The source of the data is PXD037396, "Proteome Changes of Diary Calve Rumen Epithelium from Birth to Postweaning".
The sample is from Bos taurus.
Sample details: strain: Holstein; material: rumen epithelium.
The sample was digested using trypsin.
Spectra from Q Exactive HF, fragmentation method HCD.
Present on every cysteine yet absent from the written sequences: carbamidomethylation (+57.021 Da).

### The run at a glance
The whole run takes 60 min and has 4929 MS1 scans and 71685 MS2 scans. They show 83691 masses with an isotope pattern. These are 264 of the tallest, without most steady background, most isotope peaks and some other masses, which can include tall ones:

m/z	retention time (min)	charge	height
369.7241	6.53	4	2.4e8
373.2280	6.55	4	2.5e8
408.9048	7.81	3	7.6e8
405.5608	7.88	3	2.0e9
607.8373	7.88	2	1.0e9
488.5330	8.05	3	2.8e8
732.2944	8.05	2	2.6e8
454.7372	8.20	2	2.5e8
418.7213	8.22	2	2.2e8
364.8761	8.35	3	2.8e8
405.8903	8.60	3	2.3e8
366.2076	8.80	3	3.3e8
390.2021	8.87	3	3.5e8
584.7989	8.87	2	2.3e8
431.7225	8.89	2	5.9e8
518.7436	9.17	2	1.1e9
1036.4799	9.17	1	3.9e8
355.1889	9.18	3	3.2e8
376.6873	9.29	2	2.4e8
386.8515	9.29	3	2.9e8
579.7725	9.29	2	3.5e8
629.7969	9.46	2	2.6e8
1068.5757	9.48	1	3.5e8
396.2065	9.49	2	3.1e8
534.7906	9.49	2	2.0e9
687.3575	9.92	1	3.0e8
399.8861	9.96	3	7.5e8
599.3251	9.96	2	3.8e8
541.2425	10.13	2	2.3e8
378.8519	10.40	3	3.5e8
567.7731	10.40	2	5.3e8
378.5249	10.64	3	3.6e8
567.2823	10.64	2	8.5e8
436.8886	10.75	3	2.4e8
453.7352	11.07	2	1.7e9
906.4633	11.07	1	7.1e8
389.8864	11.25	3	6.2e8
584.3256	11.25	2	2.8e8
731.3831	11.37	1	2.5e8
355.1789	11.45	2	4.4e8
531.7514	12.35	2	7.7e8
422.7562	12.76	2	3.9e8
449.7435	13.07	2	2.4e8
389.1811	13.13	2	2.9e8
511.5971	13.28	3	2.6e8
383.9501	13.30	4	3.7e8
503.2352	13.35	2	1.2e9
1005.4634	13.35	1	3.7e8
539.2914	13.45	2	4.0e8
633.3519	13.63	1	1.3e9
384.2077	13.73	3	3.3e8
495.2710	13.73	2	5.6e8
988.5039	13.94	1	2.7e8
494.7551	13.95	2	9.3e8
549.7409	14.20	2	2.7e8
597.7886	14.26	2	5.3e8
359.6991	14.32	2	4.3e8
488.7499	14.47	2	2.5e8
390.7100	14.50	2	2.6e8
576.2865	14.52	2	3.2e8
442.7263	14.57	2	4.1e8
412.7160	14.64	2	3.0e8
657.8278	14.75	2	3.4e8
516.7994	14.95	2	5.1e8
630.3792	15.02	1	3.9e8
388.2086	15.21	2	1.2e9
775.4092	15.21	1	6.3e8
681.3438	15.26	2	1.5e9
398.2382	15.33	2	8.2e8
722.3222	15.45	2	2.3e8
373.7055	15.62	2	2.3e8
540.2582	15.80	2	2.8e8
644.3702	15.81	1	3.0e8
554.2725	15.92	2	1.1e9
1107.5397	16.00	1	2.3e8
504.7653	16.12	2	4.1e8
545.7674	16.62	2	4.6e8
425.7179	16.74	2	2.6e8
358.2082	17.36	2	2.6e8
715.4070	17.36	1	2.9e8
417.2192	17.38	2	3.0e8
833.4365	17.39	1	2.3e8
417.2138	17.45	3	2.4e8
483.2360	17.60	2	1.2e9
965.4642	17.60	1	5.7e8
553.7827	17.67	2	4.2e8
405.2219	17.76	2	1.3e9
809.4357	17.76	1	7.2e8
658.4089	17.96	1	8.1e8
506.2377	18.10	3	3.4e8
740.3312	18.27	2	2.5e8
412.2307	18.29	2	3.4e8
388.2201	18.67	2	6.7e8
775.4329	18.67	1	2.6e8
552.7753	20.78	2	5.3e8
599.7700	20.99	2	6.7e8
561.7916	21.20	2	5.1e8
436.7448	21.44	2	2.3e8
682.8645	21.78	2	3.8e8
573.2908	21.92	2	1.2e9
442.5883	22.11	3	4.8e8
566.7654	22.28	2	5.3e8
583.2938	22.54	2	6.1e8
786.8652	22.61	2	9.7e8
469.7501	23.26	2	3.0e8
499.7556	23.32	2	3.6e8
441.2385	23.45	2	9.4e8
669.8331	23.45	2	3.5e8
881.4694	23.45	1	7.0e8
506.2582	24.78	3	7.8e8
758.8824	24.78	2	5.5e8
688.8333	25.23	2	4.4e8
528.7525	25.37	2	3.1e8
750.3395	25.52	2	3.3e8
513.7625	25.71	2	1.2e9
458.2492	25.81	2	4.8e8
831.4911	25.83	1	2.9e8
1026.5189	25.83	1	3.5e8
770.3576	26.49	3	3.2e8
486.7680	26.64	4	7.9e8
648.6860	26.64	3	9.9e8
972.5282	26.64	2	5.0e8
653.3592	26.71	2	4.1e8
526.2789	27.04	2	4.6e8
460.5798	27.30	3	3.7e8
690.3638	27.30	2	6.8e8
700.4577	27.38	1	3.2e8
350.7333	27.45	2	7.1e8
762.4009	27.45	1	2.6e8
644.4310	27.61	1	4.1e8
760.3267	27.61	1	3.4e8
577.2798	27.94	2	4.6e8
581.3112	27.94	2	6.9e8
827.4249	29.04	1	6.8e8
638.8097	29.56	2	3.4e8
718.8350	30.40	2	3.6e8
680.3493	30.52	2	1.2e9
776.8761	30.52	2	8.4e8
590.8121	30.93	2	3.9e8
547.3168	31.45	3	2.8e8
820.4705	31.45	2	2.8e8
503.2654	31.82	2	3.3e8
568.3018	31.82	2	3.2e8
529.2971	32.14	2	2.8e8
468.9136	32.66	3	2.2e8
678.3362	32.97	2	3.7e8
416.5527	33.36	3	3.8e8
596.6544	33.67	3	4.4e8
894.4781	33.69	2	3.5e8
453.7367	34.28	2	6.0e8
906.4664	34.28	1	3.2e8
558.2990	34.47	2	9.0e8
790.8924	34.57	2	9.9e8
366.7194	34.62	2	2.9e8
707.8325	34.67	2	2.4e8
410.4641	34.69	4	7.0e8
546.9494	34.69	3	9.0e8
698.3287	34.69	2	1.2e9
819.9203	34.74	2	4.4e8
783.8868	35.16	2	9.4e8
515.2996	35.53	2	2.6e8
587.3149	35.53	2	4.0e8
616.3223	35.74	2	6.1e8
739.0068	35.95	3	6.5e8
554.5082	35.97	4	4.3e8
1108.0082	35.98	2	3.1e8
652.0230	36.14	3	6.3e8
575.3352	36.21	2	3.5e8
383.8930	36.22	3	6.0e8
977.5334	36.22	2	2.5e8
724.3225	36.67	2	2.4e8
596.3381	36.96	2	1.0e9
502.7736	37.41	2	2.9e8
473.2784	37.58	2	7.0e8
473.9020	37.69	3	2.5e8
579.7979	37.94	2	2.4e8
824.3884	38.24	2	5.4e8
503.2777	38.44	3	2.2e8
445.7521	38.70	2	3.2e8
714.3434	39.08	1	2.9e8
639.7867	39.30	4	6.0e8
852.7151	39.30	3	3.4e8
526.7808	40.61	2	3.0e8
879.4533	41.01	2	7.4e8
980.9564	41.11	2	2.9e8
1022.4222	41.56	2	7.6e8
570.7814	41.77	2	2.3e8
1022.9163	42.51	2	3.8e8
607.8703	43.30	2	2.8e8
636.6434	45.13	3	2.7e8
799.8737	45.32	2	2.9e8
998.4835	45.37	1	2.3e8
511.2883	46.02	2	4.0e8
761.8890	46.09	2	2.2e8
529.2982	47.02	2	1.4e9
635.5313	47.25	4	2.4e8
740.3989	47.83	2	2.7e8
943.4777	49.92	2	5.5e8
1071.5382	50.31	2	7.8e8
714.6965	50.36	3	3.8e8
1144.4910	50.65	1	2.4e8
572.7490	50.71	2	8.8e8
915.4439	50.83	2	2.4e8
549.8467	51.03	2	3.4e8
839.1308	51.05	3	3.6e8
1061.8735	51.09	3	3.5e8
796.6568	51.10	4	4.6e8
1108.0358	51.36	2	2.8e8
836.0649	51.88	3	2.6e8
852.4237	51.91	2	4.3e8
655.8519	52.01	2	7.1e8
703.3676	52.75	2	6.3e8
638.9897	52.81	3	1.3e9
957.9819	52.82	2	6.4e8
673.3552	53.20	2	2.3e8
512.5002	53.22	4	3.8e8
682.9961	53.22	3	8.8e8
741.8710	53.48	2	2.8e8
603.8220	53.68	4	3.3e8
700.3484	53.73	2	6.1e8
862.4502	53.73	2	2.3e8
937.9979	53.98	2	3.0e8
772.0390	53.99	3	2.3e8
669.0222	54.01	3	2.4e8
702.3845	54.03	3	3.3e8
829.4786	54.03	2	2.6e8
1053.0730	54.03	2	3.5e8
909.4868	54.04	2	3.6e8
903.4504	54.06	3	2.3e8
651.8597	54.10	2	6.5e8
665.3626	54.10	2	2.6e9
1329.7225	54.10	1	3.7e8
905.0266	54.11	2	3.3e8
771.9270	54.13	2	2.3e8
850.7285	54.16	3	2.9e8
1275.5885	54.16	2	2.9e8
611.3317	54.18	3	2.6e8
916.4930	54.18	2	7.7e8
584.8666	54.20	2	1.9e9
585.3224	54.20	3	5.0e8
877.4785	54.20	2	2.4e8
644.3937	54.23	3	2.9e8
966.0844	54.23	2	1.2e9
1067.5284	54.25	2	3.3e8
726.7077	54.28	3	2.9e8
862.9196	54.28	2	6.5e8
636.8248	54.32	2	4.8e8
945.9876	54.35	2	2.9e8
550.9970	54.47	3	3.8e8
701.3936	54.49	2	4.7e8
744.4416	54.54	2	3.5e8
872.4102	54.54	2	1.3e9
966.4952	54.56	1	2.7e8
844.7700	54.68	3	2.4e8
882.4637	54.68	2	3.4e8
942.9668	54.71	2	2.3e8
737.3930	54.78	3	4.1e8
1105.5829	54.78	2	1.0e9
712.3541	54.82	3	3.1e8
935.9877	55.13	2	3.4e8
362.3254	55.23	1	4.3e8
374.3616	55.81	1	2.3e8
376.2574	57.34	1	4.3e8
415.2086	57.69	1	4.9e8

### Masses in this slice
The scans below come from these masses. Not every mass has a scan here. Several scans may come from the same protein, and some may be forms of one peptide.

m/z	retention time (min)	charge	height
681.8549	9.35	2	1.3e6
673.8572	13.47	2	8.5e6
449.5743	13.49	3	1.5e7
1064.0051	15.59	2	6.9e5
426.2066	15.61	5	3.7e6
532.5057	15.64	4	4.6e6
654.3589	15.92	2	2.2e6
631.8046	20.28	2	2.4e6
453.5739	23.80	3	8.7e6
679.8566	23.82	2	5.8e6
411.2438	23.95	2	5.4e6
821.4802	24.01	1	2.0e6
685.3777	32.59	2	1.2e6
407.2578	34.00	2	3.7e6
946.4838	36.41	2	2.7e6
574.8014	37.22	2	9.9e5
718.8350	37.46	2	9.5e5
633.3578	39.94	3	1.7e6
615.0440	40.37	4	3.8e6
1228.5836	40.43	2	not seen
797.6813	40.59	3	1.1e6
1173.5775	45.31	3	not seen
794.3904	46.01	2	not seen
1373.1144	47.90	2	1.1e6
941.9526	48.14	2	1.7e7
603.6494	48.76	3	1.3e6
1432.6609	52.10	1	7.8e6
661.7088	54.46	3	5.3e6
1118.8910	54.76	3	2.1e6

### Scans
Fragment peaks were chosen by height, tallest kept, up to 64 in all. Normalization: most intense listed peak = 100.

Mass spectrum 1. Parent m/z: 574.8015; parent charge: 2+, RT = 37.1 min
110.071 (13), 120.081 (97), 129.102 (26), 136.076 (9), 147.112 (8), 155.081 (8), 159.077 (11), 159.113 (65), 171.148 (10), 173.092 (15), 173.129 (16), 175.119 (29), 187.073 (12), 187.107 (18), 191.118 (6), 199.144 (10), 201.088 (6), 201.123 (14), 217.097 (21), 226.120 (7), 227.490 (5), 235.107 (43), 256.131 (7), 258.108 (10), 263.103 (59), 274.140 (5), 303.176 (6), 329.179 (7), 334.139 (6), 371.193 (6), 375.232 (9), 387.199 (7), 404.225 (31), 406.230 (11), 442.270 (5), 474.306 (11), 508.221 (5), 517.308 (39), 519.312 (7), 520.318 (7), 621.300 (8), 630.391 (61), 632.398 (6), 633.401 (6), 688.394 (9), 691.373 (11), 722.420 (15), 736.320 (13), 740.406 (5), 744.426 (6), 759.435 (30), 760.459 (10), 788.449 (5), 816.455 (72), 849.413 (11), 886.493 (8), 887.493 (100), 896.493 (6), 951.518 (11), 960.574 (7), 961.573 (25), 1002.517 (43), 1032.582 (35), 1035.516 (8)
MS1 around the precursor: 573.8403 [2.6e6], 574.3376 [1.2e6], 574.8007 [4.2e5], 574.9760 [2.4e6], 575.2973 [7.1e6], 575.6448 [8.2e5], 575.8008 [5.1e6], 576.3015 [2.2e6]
Ion assignments:
y1	147.112
y4	508.221
y5	621.300
y6	736.320
y7	849.413
y9	1035.516
b2	201.123
y1-18	129.102
a2	173.129
Sequence: LSVLDLSCNK
Probability: 0.90
Protein: Monocyte differentiation antigen CD14 (CD14, Q95122)
Likely also present: FDAGELITQR/2 at m/z 575.30, with y1 175.119, b2 263.103, y2 303.176, b3 334.139, y3 404.225, y4 517.308, y5 630.391, y6 759.435, y7 816.455, y8 887.493, y9 1002.517

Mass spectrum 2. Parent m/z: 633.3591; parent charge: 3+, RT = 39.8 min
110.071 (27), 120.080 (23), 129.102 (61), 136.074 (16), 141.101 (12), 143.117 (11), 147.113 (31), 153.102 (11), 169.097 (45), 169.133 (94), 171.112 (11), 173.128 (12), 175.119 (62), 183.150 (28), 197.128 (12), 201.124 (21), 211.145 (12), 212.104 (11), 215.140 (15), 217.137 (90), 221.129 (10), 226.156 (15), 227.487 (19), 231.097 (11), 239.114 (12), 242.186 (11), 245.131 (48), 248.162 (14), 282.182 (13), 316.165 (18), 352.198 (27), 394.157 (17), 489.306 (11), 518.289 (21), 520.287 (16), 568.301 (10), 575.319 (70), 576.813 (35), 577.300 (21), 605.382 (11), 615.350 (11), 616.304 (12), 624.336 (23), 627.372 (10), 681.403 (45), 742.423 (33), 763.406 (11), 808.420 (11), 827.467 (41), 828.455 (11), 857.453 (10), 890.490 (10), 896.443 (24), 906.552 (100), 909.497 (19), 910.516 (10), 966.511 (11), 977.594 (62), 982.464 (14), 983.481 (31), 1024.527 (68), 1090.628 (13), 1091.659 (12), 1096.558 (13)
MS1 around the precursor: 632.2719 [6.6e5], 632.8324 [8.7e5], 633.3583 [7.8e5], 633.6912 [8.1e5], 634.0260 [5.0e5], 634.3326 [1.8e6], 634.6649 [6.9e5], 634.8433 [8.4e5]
Ion assignments:
y1	175.119
y6	681.403
y8	906.552
y9	977.594
y9^2	489.306
y11^2	627.372
y13^2	742.423
y15^2	827.467
b2	245.131
b3	316.165
a2	217.137
int IAP	282.182
Imm-Y	136.074
Sequence: LMAVTEYIAPKPVVNPR
Probability: 0.99
Protein: Large ribosomal subunit protein uL10m (MRPL10, Q3MHY7)

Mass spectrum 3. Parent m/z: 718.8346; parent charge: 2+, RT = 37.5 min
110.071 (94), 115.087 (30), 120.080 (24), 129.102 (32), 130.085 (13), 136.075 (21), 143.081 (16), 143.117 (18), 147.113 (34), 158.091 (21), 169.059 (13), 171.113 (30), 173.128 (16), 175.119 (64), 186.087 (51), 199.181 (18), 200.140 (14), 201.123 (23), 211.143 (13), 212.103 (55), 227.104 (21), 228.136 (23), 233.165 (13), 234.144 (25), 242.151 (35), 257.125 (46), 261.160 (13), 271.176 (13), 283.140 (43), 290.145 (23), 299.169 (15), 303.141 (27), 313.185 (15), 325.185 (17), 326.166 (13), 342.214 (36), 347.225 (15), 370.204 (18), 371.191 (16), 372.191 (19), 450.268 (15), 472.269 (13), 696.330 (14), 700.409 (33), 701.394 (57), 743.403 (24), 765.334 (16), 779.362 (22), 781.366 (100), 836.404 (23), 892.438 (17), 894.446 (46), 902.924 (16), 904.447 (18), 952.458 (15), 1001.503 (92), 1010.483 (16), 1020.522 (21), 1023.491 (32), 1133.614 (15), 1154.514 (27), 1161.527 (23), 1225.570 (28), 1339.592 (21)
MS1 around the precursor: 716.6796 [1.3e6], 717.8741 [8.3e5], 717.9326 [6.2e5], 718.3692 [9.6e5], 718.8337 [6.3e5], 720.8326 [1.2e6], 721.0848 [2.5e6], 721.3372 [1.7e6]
Ion assignments:
y1	175.119
y6	781.366
y7	894.446
y8	1023.491
y10	1225.570
b2	212.103
b3	283.140
y1-17	158.091
Imm-Y	136.075
Sequence: PNAMELPSMYQR
Probability: 0.99
Protein: Prohibitin-2 (PHB2, Q2HJ97)

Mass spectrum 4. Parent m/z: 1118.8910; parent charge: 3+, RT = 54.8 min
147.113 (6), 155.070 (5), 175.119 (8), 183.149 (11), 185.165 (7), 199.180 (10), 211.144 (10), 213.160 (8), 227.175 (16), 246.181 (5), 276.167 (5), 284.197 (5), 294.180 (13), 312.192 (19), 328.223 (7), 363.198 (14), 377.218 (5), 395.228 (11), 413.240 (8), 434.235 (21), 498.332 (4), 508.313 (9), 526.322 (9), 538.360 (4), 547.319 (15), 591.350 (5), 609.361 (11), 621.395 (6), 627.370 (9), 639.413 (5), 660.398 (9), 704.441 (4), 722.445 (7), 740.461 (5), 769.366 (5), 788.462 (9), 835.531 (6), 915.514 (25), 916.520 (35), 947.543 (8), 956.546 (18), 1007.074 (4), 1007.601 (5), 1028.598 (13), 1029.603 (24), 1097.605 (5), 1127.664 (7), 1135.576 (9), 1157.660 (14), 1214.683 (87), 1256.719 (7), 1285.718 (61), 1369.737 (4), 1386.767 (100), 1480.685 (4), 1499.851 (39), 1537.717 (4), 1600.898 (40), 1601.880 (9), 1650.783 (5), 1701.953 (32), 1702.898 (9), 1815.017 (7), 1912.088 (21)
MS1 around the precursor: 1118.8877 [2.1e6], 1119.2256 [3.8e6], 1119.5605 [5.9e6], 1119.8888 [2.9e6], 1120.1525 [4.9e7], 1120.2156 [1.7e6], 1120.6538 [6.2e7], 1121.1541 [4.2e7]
Ion assignments:
y1	147.113
y2	246.181
y8	915.514
y9	1028.598
y10	1127.664
y11	1256.719
b2	213.160
b3	284.197
b11	1135.576
b14	1480.685
b15	1537.717
b15^2	769.366
b16	1650.783
a2	185.165
int LGEI	413.240
Sequence: VLAAQETHEGVTEDGIEDGFEVLGEIQEIVK
Probability: 0.90
Protein: Coatomer subunit beta' (COPB2, P35605)

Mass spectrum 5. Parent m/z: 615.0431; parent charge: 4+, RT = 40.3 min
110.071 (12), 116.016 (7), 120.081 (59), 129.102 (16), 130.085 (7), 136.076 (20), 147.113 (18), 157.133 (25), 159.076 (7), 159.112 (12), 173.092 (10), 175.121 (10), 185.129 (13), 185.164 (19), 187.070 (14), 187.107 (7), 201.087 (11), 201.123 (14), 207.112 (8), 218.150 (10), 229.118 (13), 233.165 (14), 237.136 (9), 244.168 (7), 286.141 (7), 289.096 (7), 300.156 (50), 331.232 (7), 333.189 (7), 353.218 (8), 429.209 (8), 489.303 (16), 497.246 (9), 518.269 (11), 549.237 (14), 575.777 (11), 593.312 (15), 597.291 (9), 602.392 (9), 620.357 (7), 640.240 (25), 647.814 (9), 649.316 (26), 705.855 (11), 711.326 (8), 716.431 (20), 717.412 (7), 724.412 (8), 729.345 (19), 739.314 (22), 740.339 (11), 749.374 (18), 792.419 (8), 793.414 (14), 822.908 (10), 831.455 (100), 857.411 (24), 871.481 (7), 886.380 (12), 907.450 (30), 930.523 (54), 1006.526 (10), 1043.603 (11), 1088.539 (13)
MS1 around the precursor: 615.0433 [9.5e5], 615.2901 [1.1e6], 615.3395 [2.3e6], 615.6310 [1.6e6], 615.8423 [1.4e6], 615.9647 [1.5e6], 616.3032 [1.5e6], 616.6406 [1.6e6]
Ion assignments:
y1	147.113
y2	333.189
y4	593.312
y7	907.450
y8	1006.526
y10^2	647.814
y11^2	729.345
b2	237.136
b6	640.240
b7	739.314
b8	886.380
y1-18	129.102
y1-17	130.085
Imm-H	110.071
Imm-F	120.081
Imm-Y	136.076
Sequence: HVGEGCVFIYCQVGEKPYWK selected as M+1
Probability: 0.99
Protein: Thioredoxin domain-containing protein 17 (TXNDC17, A0AAA9T355)

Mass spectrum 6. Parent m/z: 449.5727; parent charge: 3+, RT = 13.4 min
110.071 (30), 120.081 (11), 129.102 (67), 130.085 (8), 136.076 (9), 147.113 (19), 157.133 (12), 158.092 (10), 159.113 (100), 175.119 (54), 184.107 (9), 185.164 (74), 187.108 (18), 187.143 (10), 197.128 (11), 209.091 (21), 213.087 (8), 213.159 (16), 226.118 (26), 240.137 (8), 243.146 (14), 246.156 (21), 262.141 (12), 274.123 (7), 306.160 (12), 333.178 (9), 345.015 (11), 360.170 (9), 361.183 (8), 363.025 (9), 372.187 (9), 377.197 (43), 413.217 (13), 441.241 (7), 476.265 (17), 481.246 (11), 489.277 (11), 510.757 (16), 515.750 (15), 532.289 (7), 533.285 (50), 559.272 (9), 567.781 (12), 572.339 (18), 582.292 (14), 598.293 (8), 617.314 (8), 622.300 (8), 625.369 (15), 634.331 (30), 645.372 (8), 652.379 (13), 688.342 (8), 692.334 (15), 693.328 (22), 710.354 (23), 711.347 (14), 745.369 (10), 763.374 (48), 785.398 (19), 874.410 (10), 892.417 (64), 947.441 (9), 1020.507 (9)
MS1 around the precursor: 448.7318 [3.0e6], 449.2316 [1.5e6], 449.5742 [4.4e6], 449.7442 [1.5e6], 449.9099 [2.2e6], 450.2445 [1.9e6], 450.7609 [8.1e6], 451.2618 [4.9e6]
Ion assignments:
y1	175.119
y2	306.160
y3	377.197
y4	476.265
y5	533.285
y6	634.331
y7	763.374
y8	892.417
y9	1020.507
y9^2	510.757
y10^2	567.781
y11^2	617.314
b2	213.159
y1-17	158.092
y3-17	360.170
y7-18	745.369
y8-18	874.410
y10-17^2	559.272
a2	185.164
int NK	243.146
int NKE	372.187
Sequence: LVNKEETGVAMR
Probability: 0.99
Protein: Protein-glutamine gamma-glutamyltransferase 2 (TGM2, P51176)

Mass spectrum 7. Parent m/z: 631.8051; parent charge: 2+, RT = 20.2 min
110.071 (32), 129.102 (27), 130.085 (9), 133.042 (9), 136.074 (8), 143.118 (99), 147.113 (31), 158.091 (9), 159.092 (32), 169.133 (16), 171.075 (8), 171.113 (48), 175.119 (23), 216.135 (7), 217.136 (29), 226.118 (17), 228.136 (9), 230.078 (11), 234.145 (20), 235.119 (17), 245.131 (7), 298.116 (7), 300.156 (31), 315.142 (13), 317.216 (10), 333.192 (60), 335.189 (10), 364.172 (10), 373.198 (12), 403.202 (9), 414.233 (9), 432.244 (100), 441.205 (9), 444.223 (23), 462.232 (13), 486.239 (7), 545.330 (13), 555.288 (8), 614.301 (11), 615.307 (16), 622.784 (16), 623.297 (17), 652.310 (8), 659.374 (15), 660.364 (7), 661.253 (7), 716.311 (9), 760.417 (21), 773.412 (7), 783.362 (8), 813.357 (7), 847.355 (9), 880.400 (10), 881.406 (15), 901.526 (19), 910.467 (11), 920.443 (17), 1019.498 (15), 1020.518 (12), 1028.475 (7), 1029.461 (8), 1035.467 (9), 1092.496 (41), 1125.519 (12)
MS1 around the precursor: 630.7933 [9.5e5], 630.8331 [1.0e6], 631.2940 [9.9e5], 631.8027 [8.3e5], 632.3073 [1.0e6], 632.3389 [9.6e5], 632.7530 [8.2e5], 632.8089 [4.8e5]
Ion assignments:
y1	147.113
y2	234.145
y3	335.189
y4	432.244
y5	545.330
y6	659.374
y7	760.417
y8	920.443
y9	1035.467
y10	1092.496
b2	171.113
b3	228.136
b10	1029.461
y1-18	129.102
y1-17	130.085
y2-18	216.135
y4-18	414.233
b8-18	813.357
a2	143.118
precursor-17^2	623.297
Imm-C(cam)	133.042
Sequence: GIGDCTNLPTSK
Probability: 0.99
Protein: Sulfide:quinone oxidoreductase, mitochondrial (SQOR, F1MKF8)

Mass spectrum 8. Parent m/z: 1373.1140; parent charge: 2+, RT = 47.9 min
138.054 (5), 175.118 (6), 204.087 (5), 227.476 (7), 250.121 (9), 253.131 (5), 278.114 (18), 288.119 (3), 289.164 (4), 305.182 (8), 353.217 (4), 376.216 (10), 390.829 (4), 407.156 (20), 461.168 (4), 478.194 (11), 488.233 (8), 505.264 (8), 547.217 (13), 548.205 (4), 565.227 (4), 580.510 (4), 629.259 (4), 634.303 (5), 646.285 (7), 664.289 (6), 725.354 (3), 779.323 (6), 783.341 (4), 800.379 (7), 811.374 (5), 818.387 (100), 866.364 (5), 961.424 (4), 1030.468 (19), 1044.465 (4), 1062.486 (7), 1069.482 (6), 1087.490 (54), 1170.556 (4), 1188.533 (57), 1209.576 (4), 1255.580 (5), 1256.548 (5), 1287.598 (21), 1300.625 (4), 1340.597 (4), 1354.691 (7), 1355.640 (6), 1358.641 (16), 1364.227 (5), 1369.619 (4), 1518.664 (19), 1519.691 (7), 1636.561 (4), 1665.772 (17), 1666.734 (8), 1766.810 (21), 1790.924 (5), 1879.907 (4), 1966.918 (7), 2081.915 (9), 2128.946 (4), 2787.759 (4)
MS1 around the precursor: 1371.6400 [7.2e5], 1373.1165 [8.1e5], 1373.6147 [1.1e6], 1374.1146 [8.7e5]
Ion assignments:
y3	305.182
y4	376.216
y5	505.264
y6	634.303
y8	818.387
y10	1030.468
y11	1087.490
y12	1188.533
y13	1287.598
y14	1358.641
y15	1518.664
y16	1665.772
y17	1766.810
y18	1879.907
y19	1966.918
y20	2081.915
b2	278.114
b3	407.156
b4	478.194
b5	565.227
b6	664.289
b7	779.323
b8	866.364
y5-17	488.233
y8-18	800.379
y11-18	1069.482
b4-17	461.168
b5-18	547.217
b5-17	548.205
b6-18	646.285
b9-18	961.424
b10-18	1062.486
a2	250.121
int EAS	288.119
Sequence: NYEASVDSLTFCAVTGPDPSEEAGTK
Probability: 0.99
Protein: Protein-glutamine gamma-glutamyltransferase 2 (TGM2, P51176)

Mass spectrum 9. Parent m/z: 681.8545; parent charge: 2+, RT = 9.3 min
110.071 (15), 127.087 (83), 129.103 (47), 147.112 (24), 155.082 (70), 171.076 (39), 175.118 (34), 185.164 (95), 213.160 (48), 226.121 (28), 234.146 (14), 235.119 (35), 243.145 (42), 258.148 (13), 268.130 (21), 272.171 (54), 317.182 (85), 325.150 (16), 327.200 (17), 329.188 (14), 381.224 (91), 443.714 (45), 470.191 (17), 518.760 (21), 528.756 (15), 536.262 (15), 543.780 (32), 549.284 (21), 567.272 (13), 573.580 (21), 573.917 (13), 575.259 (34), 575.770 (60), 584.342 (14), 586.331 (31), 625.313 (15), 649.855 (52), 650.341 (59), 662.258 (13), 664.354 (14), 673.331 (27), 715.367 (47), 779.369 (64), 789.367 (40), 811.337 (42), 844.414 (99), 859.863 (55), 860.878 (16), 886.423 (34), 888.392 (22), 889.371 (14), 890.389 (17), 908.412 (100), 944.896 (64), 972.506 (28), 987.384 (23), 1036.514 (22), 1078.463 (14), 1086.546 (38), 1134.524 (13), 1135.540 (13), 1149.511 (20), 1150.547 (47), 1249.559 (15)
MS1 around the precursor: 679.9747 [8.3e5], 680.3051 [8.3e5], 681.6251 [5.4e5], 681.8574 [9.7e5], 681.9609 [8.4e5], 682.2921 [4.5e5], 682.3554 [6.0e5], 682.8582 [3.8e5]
Relative to scan 6, this peptide measures about 16.00 Da heavier. Recurring here: that scan's b2 and y1. Shifted by that mass: scan 6's y5 to 549.284, y6 to 650.341, y7 to 779.369, y8 to 908.412, y9 to 1036.514.
Ion assignments:
y1	175.118
y5	549.284
y6	650.341
y7	779.369
y8	908.412
y9	1036.514
y9^2	518.760
y10	1150.547
y10^2	575.770
y11^2	625.313
b2	213.160
b3	327.200
b5	584.342
y6-64	586.331
y8-64	844.414
y8-18	890.389
y9-64	972.506
y10-64	1086.546
y10-64^2	543.780
y10-17^2	567.272
a2	185.164
precursor-64^2	649.855
precursor-17^2	673.331
Sequence: LVNKEETGVAM[Oxidation]R
Probability: 0.99
Protein: Protein-glutamine gamma-glutamyltransferase 2 (TGM2, P51176)

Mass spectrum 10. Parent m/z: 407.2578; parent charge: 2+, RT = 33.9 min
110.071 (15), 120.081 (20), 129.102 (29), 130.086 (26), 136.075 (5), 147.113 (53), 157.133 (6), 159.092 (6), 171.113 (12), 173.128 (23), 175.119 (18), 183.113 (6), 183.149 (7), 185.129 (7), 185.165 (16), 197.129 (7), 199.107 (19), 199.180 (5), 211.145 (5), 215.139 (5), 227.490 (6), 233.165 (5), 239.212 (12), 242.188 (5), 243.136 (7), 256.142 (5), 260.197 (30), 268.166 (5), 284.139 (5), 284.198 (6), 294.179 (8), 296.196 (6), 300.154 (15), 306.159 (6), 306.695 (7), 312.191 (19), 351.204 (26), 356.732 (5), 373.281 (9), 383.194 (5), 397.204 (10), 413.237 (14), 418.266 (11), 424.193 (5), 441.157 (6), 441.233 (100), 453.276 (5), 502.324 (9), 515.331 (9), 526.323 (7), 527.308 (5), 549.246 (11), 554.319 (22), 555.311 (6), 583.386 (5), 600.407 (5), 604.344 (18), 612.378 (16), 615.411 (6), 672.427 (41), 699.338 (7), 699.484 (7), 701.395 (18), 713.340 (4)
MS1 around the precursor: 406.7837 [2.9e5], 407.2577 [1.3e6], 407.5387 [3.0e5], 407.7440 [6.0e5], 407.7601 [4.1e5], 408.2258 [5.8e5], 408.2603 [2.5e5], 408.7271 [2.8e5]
Ion assignments:
y1	147.113
y2	260.197
y4	502.324
b2	215.139
b3	312.191
b5	554.319
y1-18	129.102
y1-17	130.086
y2-18	242.188
b2-18	197.129
b3-18	294.179
a3	284.198
a5	526.323
int TPLE	441.233
Sequence: LTPLELK
Probability: 0.45
Close rivals: TIPELLK 0.05; TLPEILK 0.05
Protein: 3'-phosphoadenosine 5'-phosphosulfate synthase 2 (PAPSS2, Q0VC88), if the peptide is right

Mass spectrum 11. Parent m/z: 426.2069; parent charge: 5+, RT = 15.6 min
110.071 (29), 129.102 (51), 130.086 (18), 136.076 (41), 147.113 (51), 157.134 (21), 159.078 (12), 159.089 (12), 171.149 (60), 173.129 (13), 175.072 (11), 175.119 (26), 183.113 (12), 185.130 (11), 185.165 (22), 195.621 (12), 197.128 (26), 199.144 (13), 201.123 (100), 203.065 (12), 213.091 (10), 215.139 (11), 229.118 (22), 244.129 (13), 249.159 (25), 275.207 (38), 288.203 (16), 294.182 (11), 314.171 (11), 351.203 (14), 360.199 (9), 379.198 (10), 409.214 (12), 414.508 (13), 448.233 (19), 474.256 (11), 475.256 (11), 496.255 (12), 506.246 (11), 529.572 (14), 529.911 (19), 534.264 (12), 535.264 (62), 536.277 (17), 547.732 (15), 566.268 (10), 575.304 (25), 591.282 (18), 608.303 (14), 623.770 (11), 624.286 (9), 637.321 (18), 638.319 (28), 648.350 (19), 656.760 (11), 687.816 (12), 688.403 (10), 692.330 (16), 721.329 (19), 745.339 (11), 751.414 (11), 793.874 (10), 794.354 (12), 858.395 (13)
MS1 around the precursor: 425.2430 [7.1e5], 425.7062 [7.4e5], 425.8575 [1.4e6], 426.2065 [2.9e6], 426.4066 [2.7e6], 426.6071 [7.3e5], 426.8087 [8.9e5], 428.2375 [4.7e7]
Ion assignments:
y1	147.113
y2	275.207
y3^2	195.621
y6	721.329
y7	858.395
y10^2	623.770
y11^2	687.816
y12^2	745.339
y13^3	529.572
b2	199.144
b3	314.171
y1-18	129.102
y1-17	130.086
y4-18^2	244.129
a2	171.149
Imm-H	110.071
y13^3 isotope	529.911
Sequence: VVDLNPDKN[Deamidated]CIHTDDDKK
Probability: 0.98
Protein: Sulfide:quinone oxidoreductase, mitochondrial (SQOR, F1MKF8)

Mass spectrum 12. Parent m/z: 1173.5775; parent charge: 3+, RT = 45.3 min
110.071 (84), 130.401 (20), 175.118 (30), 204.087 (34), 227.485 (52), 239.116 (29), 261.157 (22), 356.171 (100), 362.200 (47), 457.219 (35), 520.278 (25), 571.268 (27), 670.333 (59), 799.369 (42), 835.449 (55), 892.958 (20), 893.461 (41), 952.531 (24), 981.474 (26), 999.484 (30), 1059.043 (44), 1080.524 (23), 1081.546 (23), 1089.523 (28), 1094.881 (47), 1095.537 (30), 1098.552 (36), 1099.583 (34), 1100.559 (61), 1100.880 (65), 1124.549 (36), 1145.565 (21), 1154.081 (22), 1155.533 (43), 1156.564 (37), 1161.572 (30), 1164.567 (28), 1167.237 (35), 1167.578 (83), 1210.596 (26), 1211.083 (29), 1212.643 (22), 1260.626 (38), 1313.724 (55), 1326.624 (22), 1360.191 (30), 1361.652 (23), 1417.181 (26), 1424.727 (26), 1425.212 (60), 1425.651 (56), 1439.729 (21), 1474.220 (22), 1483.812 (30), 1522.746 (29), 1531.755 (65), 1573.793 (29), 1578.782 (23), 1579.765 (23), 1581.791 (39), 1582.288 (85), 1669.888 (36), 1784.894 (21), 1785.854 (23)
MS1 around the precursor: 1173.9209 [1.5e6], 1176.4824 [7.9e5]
Ion assignments:
y2	261.157
y3	362.200
y8	952.531
y9	1099.583
y11	1313.724
y13	1483.812
y15	1669.888
y15^2	835.449
y16	1784.894
y16^2	892.958
y19^2	1089.523
y21^2	1210.596
y24^2	1360.191
y25^2	1424.727
y26^2	1474.220
y28^2	1581.791
b3	356.171
b4	457.219
b5	571.268
b6	670.333
b7	799.369
b9	999.484
b10	1098.552
b24^2	1361.652
b28^2	1578.782
y19-18^2	1080.524
y27-17^2	1522.746
b9-18	981.474
b10-17	1081.546
precursor-18^3	1167.237
precursor-17^3	1167.578
Imm-H	110.071
y16^2 isotope	893.461
y28^2 isotope	1582.288
Sequence: FAHTNVESLVNKYDDDGEGITLFRPSHLTNK selected as M+1
Probability: 0.40
Close rivals: FAHTNVESLVN[Deamidated]KYDDDGEGITLFRPSHLTNK 0.35
The 1 Da shift has two readings: isotope or deamidation.
Protein: Protein disulfide-isomerase A3 (PDIA3, P38657), if the peptide is right

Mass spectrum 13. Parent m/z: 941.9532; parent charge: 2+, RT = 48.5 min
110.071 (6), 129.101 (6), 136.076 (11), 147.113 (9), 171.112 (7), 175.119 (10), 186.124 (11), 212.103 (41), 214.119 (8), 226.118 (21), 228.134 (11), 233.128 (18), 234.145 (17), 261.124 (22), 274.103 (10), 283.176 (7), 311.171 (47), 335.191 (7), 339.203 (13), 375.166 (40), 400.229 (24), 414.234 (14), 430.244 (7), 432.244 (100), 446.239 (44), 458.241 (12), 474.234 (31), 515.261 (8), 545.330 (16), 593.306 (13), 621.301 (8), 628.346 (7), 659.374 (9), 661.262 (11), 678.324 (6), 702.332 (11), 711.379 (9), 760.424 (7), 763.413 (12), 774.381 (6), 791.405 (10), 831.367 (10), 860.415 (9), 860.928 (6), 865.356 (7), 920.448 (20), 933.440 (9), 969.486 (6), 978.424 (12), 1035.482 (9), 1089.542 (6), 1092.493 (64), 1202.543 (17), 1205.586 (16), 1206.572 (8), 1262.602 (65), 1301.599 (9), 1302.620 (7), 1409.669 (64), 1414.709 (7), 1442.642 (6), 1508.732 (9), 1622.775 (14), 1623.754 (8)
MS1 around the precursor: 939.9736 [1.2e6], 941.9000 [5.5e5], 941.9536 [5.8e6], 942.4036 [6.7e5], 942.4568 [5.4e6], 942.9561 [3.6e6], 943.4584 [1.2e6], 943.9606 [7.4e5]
Compared with scan 7, this peptide measures about 620.30 Da heavier. Recurring here: that scan's y3, y4, y5, y6, y7, y8, y9 and y10. Moved by the same mass: that scan's b2 to 791.405 (b7 here).
Ion assignments:
y1	147.113
y2	234.145
y3	335.191
y4	432.244
y5	545.330
y6	659.374
y7	760.424
y8	920.448
y9	1035.482
y10	1092.493
y11	1205.586
y12	1262.602
y13	1409.669
y14	1508.732
y15	1622.775
y16^2	860.415
b2	261.124
b3	375.166
b4	474.234
b5	621.301
b6	678.324
b7	791.405
y1-18	129.101
y4-18	414.234
b7-17	774.381
a2	233.128
a4	446.239
a5	593.306
a7	763.413
precursor-17^2	933.440
int GI	171.112
int NV-28	186.124
int PN	212.103
int NV	214.119
int NL	228.134
int PNV	311.171
int PNVF	458.241
int PNVFG	515.261
int PNVFGI	628.346
Imm-Y	136.076
Sequence: YPNVFGIGDCTNLPTSK
Probability: 0.99
Protein: Sulfide:quinone oxidoreductase, mitochondrial (SQOR, F1MKF8)

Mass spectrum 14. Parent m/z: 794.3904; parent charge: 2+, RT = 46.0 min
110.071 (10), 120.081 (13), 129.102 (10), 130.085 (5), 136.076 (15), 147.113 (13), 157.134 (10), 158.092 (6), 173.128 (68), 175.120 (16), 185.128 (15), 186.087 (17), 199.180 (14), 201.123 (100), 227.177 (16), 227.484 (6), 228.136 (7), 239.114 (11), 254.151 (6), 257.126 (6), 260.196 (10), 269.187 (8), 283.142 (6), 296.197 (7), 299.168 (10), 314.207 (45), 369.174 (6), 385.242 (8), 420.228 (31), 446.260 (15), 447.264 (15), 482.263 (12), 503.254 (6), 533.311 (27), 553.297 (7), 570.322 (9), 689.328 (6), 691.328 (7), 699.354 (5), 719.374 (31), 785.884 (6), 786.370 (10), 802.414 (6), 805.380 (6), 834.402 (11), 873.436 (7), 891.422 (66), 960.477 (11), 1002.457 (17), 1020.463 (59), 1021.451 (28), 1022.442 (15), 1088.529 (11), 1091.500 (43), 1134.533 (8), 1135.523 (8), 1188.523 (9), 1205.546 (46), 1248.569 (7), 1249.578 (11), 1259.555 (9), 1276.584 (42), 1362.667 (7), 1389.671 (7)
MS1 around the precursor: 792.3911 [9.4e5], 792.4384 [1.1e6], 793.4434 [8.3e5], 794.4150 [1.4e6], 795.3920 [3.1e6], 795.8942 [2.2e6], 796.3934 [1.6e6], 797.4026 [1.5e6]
Ion assignments: no ion series assigned
Sequence: no reliable match

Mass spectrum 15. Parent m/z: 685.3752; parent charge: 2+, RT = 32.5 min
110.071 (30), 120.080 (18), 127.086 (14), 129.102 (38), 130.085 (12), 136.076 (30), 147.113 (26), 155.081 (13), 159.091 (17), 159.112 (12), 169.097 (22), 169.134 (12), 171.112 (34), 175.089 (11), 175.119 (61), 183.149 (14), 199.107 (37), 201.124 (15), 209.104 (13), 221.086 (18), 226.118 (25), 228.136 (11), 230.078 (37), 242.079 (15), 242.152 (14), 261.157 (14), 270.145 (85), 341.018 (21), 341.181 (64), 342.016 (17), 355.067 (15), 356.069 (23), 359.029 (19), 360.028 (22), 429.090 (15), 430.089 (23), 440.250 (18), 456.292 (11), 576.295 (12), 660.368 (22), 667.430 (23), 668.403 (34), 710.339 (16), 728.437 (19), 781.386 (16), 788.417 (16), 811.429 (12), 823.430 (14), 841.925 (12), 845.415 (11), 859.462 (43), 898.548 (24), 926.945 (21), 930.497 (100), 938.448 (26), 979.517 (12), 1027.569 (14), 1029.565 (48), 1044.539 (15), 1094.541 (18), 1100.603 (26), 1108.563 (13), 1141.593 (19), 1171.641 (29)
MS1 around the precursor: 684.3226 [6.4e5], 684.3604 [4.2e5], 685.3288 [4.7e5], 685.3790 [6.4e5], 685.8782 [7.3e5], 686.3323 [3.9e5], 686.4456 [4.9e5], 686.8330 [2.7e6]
Ion assignments:
y1	175.119
y6	660.368
y7	788.417
y8	859.462
y9	930.497
y10	1029.565
y11	1100.603
y12	1171.641
b2	199.107
b3	270.145
b4	341.181
b5	440.250
a2	171.112
a3	242.152
Sequence: [Delta:H(2)C(2)]-TAAAVAAQSGILDR
Probability: 0.85
Protein: Sulfide:quinone oxidoreductase, mitochondrial (SQOR, F1MKF8)

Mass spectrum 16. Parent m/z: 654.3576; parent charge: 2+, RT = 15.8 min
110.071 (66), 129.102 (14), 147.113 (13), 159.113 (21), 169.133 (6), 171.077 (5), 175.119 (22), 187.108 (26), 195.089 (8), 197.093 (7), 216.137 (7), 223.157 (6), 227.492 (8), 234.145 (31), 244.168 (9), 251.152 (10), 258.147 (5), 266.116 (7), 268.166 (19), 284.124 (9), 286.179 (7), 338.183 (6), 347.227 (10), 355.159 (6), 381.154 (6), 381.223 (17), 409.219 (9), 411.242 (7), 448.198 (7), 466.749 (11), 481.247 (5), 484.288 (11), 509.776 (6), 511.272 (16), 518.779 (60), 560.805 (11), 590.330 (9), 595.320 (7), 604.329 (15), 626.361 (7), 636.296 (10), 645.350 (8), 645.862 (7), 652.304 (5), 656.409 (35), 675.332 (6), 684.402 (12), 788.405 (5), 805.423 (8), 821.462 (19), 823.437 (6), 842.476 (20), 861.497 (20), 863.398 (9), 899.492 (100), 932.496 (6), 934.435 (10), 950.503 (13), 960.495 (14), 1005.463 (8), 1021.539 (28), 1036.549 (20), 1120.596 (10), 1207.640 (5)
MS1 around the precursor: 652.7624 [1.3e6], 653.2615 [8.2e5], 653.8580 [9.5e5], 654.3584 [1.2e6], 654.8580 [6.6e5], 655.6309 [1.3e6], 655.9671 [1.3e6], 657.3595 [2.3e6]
Ion assignments:
y1	175.119
y6	656.409
y8	842.476
y9	899.492
y10	1036.549
y10^2	518.779
b4	409.219
b7	652.304
y10-18^2	509.776
a3	244.168
a4	381.223
precursor-18^2	645.350
int GEP-18	266.116
int GEP	284.124
int SLH	338.183
int GEPA	355.159
int HGGE	381.154
Imm-H	110.071
Sequence: ASLHGGEPATIVR
Probability: 0.90
Protein: Nidogen-1 (NID1, A6QNS6)
Likely also present: VSVAEHSLHLSK/2 at m/z 653.86, with y1 147.113, b2 187.108, y2 234.145, y3 347.227, y4 484.288, y6 684.402, y7 821.462, y8 950.503, b9 960.495, y9 1021.539, y11 1207.640

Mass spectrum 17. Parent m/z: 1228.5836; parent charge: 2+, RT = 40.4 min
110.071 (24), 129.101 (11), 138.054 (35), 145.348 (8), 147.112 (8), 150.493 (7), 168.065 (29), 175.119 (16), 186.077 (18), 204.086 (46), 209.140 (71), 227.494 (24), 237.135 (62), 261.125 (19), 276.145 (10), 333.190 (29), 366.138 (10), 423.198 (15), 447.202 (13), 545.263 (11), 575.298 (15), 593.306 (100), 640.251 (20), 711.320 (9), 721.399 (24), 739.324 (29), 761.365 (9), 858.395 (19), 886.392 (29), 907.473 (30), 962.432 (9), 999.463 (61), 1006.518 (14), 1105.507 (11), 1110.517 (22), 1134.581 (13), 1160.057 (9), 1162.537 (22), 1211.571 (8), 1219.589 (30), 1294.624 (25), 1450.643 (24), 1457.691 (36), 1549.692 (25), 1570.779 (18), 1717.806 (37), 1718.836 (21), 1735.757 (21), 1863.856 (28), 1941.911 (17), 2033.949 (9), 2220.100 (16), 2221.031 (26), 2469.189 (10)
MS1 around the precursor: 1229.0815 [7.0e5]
Ion assignments:
y1	147.112
y2	333.190
y4	593.306
y5	721.399
y7	907.473
y8	1006.518
y9	1134.581
y10	1294.624
y11	1457.691
y12	1570.779
y16	2033.949
y18^2	1110.517
y19^2	1160.057
b2	237.135
b4	423.198
b6	640.251
b7	739.324
b8	886.392
b9	999.463
b10	1162.537
b12	1450.643
b13	1549.692
b15	1735.757
b16	1863.856
y1-18	129.101
y4-18	575.298
b3-18	276.145
a2	209.140
a7	711.320
a8	858.395
precursor-18^2	1219.589
int PY	261.125
int PYW	447.202
Imm-H	110.071
Sequence: HVGEGCVFIYCQVGEKPYWK
Probability: 0.99
Protein: Thioredoxin domain-containing protein 17 (TXNDC17, A0AAA9T355)

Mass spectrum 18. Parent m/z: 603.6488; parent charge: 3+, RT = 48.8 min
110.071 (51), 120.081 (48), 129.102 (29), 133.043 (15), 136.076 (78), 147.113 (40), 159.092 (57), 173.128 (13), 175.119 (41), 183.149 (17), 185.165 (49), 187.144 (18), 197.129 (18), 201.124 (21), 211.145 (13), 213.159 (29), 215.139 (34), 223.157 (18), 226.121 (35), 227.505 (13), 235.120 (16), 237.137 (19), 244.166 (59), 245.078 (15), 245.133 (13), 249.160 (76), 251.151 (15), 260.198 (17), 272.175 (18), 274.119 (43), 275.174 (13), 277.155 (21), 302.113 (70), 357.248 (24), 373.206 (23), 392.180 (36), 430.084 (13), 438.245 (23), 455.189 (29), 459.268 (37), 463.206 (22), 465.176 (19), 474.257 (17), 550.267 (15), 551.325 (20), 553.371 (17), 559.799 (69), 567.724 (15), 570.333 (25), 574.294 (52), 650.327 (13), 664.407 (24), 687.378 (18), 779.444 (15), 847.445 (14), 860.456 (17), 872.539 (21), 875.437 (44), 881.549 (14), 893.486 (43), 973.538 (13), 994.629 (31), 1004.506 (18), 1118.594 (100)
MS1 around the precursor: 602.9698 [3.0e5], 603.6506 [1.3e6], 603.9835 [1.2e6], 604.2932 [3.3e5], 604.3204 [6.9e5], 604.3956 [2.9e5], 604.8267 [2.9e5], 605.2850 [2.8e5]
Ion assignments:
y1	147.113
y2	244.166
y4	438.245
y5	551.325
y6	664.407
y7	779.444
y8	893.486
y10	1118.594
y10^2	559.799
b2	277.155
b3	392.180
y1-18	129.102
y9-17	1004.506
a2	249.160
int PQND	455.189
int YDW	465.176
Imm-H	110.071
Imm-Y	136.076
Imm-W	159.092
Sequence: LYDWIPQNDLLGHPK
Probability: 0.99
Protein: glucuronosyltransferase (UGT2A1, F1MW47)

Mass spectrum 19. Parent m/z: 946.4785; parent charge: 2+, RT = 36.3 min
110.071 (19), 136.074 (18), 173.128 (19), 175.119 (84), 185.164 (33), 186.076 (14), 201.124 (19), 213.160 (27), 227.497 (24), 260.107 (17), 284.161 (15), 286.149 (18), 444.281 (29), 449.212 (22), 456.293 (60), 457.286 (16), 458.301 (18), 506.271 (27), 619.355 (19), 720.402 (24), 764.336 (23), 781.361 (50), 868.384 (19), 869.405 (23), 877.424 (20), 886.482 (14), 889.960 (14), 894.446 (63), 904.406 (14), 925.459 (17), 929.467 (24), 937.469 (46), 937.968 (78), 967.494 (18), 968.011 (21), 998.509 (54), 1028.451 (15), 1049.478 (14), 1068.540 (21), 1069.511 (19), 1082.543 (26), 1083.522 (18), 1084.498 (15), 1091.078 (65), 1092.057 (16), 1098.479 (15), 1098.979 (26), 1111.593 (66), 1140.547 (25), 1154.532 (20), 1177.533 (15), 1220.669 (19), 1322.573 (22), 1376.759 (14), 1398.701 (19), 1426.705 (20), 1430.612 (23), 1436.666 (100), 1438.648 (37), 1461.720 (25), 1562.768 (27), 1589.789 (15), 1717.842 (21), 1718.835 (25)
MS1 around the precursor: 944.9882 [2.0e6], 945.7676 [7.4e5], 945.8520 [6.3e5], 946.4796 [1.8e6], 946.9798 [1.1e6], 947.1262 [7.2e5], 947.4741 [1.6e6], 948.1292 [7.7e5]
Compared with scan 3, the neutral mass is about 455.29 Da heavier. Recurring here: scan 3's y1, y6 and y7.
Ion assignments:
y1	175.119
y6	781.361
y7	894.446
y9	1154.532
y12	1436.666
b2	213.160
b4	456.293
b9	998.509
b10	1111.593
b13	1426.705
b14	1589.789
b15	1717.842
y2-17	286.149
y3-17	449.212
y6-17	764.336
y7-17	877.424
a2	185.164
precursor-18^2	937.469
precursor-17^2	937.968
int LS-28	173.128
int LS	201.124
Imm-Y	136.074
b15 isotope	1718.835
Sequence: VLSRPNAMELPSMYQR
Probability: 0.99
Protein: Prohibitin-2 (PHB2, Q2HJ97)

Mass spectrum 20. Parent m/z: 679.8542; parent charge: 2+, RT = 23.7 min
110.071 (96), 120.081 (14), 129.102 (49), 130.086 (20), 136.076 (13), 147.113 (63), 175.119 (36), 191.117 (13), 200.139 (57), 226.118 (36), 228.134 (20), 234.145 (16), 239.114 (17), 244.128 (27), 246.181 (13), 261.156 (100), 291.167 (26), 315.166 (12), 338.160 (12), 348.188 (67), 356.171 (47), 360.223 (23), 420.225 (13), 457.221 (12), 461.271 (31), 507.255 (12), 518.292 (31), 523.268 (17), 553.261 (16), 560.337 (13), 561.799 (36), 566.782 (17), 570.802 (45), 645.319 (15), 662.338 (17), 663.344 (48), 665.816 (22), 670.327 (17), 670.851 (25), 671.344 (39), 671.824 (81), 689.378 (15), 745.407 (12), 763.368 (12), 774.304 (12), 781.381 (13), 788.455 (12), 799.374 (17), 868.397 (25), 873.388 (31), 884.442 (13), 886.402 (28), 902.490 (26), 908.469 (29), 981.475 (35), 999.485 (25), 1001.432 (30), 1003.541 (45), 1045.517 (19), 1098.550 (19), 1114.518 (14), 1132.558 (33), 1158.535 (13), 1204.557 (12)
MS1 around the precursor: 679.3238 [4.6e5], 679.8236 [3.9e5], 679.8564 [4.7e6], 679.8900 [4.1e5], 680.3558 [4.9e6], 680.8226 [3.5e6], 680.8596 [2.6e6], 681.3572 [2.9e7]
Ion assignments:
y1	147.113
y2	261.156
y3	360.223
y5	560.337
y6	689.378
y7	788.455
y8	902.490
y9	1003.541
y10^2	570.802
b3	356.171
b4	457.221
b6	670.327
b7	799.374
b8	886.402
b9	999.485
b10	1098.550
y1-18	129.102
y1-17	130.086
y2-17	244.128
y10-18^2	561.799
b3-18	338.160
b8-18	868.397
b9-18	981.475
a2	191.117
precursor-18^2	670.851
precursor-17^2	671.344
int HT	239.114
int TNV	315.166
Imm-H	110.071
Imm-F	120.081
Sequence: FAHTNVESLVNK
Probability: 0.99
Protein: Protein disulfide-isomerase A3 (PDIA3, P38657)

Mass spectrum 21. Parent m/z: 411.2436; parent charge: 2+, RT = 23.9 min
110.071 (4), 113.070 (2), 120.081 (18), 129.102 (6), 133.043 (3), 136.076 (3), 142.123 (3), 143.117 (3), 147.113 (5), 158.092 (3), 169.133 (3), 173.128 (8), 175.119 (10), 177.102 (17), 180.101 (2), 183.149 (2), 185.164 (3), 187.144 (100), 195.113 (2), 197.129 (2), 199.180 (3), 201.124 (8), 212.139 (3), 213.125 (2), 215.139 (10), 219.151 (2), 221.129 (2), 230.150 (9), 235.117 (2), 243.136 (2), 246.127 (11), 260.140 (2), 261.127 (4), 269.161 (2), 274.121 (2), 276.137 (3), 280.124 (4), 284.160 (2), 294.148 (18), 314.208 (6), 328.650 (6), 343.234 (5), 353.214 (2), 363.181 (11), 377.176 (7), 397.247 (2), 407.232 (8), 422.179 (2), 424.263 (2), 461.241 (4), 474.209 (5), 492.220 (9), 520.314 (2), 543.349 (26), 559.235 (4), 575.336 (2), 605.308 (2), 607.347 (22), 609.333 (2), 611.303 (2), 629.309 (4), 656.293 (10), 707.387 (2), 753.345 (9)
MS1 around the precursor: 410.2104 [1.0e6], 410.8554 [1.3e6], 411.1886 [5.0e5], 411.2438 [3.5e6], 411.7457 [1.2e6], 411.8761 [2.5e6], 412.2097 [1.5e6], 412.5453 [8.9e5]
Ion assignments:
y1	147.113
y2	294.148
y3	407.232
y4	520.314
y5	607.347
b2	215.139
y1-18	129.102
y2-64	230.150
y2-18	276.137
y3-64	343.234
y5-64	543.349
b2-18	197.129
b3-18	284.160
b4-18	397.247
a2	187.144
int ISL	314.208
int SLIM[Oxidation]	461.241
Sequence: TISLIM[Oxidation]K
Probability: 0.99
Protein: Sulfide:quinone oxidoreductase, mitochondrial (SQOR, F1MKF8)

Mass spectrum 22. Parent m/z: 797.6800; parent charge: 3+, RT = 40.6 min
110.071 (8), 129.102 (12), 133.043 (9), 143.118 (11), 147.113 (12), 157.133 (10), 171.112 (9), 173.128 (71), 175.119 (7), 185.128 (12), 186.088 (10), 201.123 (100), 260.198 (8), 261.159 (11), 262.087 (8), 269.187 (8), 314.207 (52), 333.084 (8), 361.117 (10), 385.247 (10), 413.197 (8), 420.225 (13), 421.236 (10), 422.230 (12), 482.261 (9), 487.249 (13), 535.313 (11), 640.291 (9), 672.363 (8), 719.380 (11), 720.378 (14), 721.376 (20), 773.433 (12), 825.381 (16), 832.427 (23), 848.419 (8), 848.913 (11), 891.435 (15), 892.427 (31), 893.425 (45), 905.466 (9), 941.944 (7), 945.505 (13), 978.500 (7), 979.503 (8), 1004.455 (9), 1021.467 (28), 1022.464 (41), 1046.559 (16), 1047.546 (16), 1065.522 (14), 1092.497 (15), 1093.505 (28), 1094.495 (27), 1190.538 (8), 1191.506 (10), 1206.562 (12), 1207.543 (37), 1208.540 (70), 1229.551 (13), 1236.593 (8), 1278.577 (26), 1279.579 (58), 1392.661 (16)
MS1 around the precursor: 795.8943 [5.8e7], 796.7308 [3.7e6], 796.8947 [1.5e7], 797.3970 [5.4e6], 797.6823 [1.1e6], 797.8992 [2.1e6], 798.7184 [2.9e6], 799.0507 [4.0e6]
Ion assignments: no ion series assigned
Sequence: unknown

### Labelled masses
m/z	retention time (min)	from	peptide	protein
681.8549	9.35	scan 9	LVNKEETGVAM[Oxidation]R	TGM2
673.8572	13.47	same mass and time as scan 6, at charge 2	LVNKEETGVAMR	TGM2
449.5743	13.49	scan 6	LVNKEETGVAMR	TGM2
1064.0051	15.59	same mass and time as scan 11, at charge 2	VVDLNPDKN[Deamidated]CIHTDDDKK	SQOR
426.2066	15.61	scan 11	VVDLNPDKN[Deamidated]CIHTDDDKK	SQOR
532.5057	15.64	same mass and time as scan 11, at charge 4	VVDLNPDKN[Deamidated]CIHTDDDKK	SQOR
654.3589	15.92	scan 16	ASLHGGEPATIVR	NID1
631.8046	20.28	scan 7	GIGDCTNLPTSK	SQOR
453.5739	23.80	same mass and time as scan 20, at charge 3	FAHTNVESLVNK	PDIA3
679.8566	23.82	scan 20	FAHTNVESLVNK	PDIA3
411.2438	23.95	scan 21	TISLIM[Oxidation]K	SQOR
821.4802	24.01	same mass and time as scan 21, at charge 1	TISLIM[Oxidation]K	SQOR
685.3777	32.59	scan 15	[Delta:H(2)C(2)]-TAAAVAAQSGILDR	SQOR
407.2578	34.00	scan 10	LTPLELK (only a guess)	PAPSS2, if the peptide is right
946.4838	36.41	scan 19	VLSRPNAMELPSMYQR	PHB2
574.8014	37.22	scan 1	LSVLDLSCNK	CD14
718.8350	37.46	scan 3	PNAMELPSMYQR	PHB2
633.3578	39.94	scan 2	LMAVTEYIAPKPVVNPR	MRPL10
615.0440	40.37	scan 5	HVGEGCVFIYCQVGEKPYWK selected as M+1	TXNDC17
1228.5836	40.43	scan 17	HVGEGCVFIYCQVGEKPYWK	TXNDC17
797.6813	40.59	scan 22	unknown	-
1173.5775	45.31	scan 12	FAHTNVESLVNKYDDDGEGITLFRPSHLTNK selected as M+1 (only a guess)	PDIA3, if the peptide is right
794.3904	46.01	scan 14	unknown	-
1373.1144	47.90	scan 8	NYEASVDSLTFCAVTGPDPSEEAGTK	TGM2
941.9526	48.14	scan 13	YPNVFGIGDCTNLPTSK	SQOR
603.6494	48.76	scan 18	LYDWIPQNDLLGHPK	UGT2A1
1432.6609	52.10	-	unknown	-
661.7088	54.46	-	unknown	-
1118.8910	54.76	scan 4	VLAAQETHEGVTEDGIEDGFEVLGEIQEIVK	COPB2

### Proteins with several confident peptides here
- Scans 3 and 19: 2 peptides of Prohibitin-2 (PHB2, Q2HJ97). These scans cover residues 108-123 of its 299 residues.
- Scans 6, 8 and 9: 2 peptides of Protein-glutamine gamma-glutamyltransferase 2 (TGM2, P51176). These scans cover residues 49-74 and 465-476 of its 687 residues.
- Scans 7, 11, 13, 15 and 21: 5 peptides of Sulfide:quinone oxidoreductase, mitochondrial (SQOR, F1MKF8). These scans cover residues 118-135 and 328-365 of its 450 residues.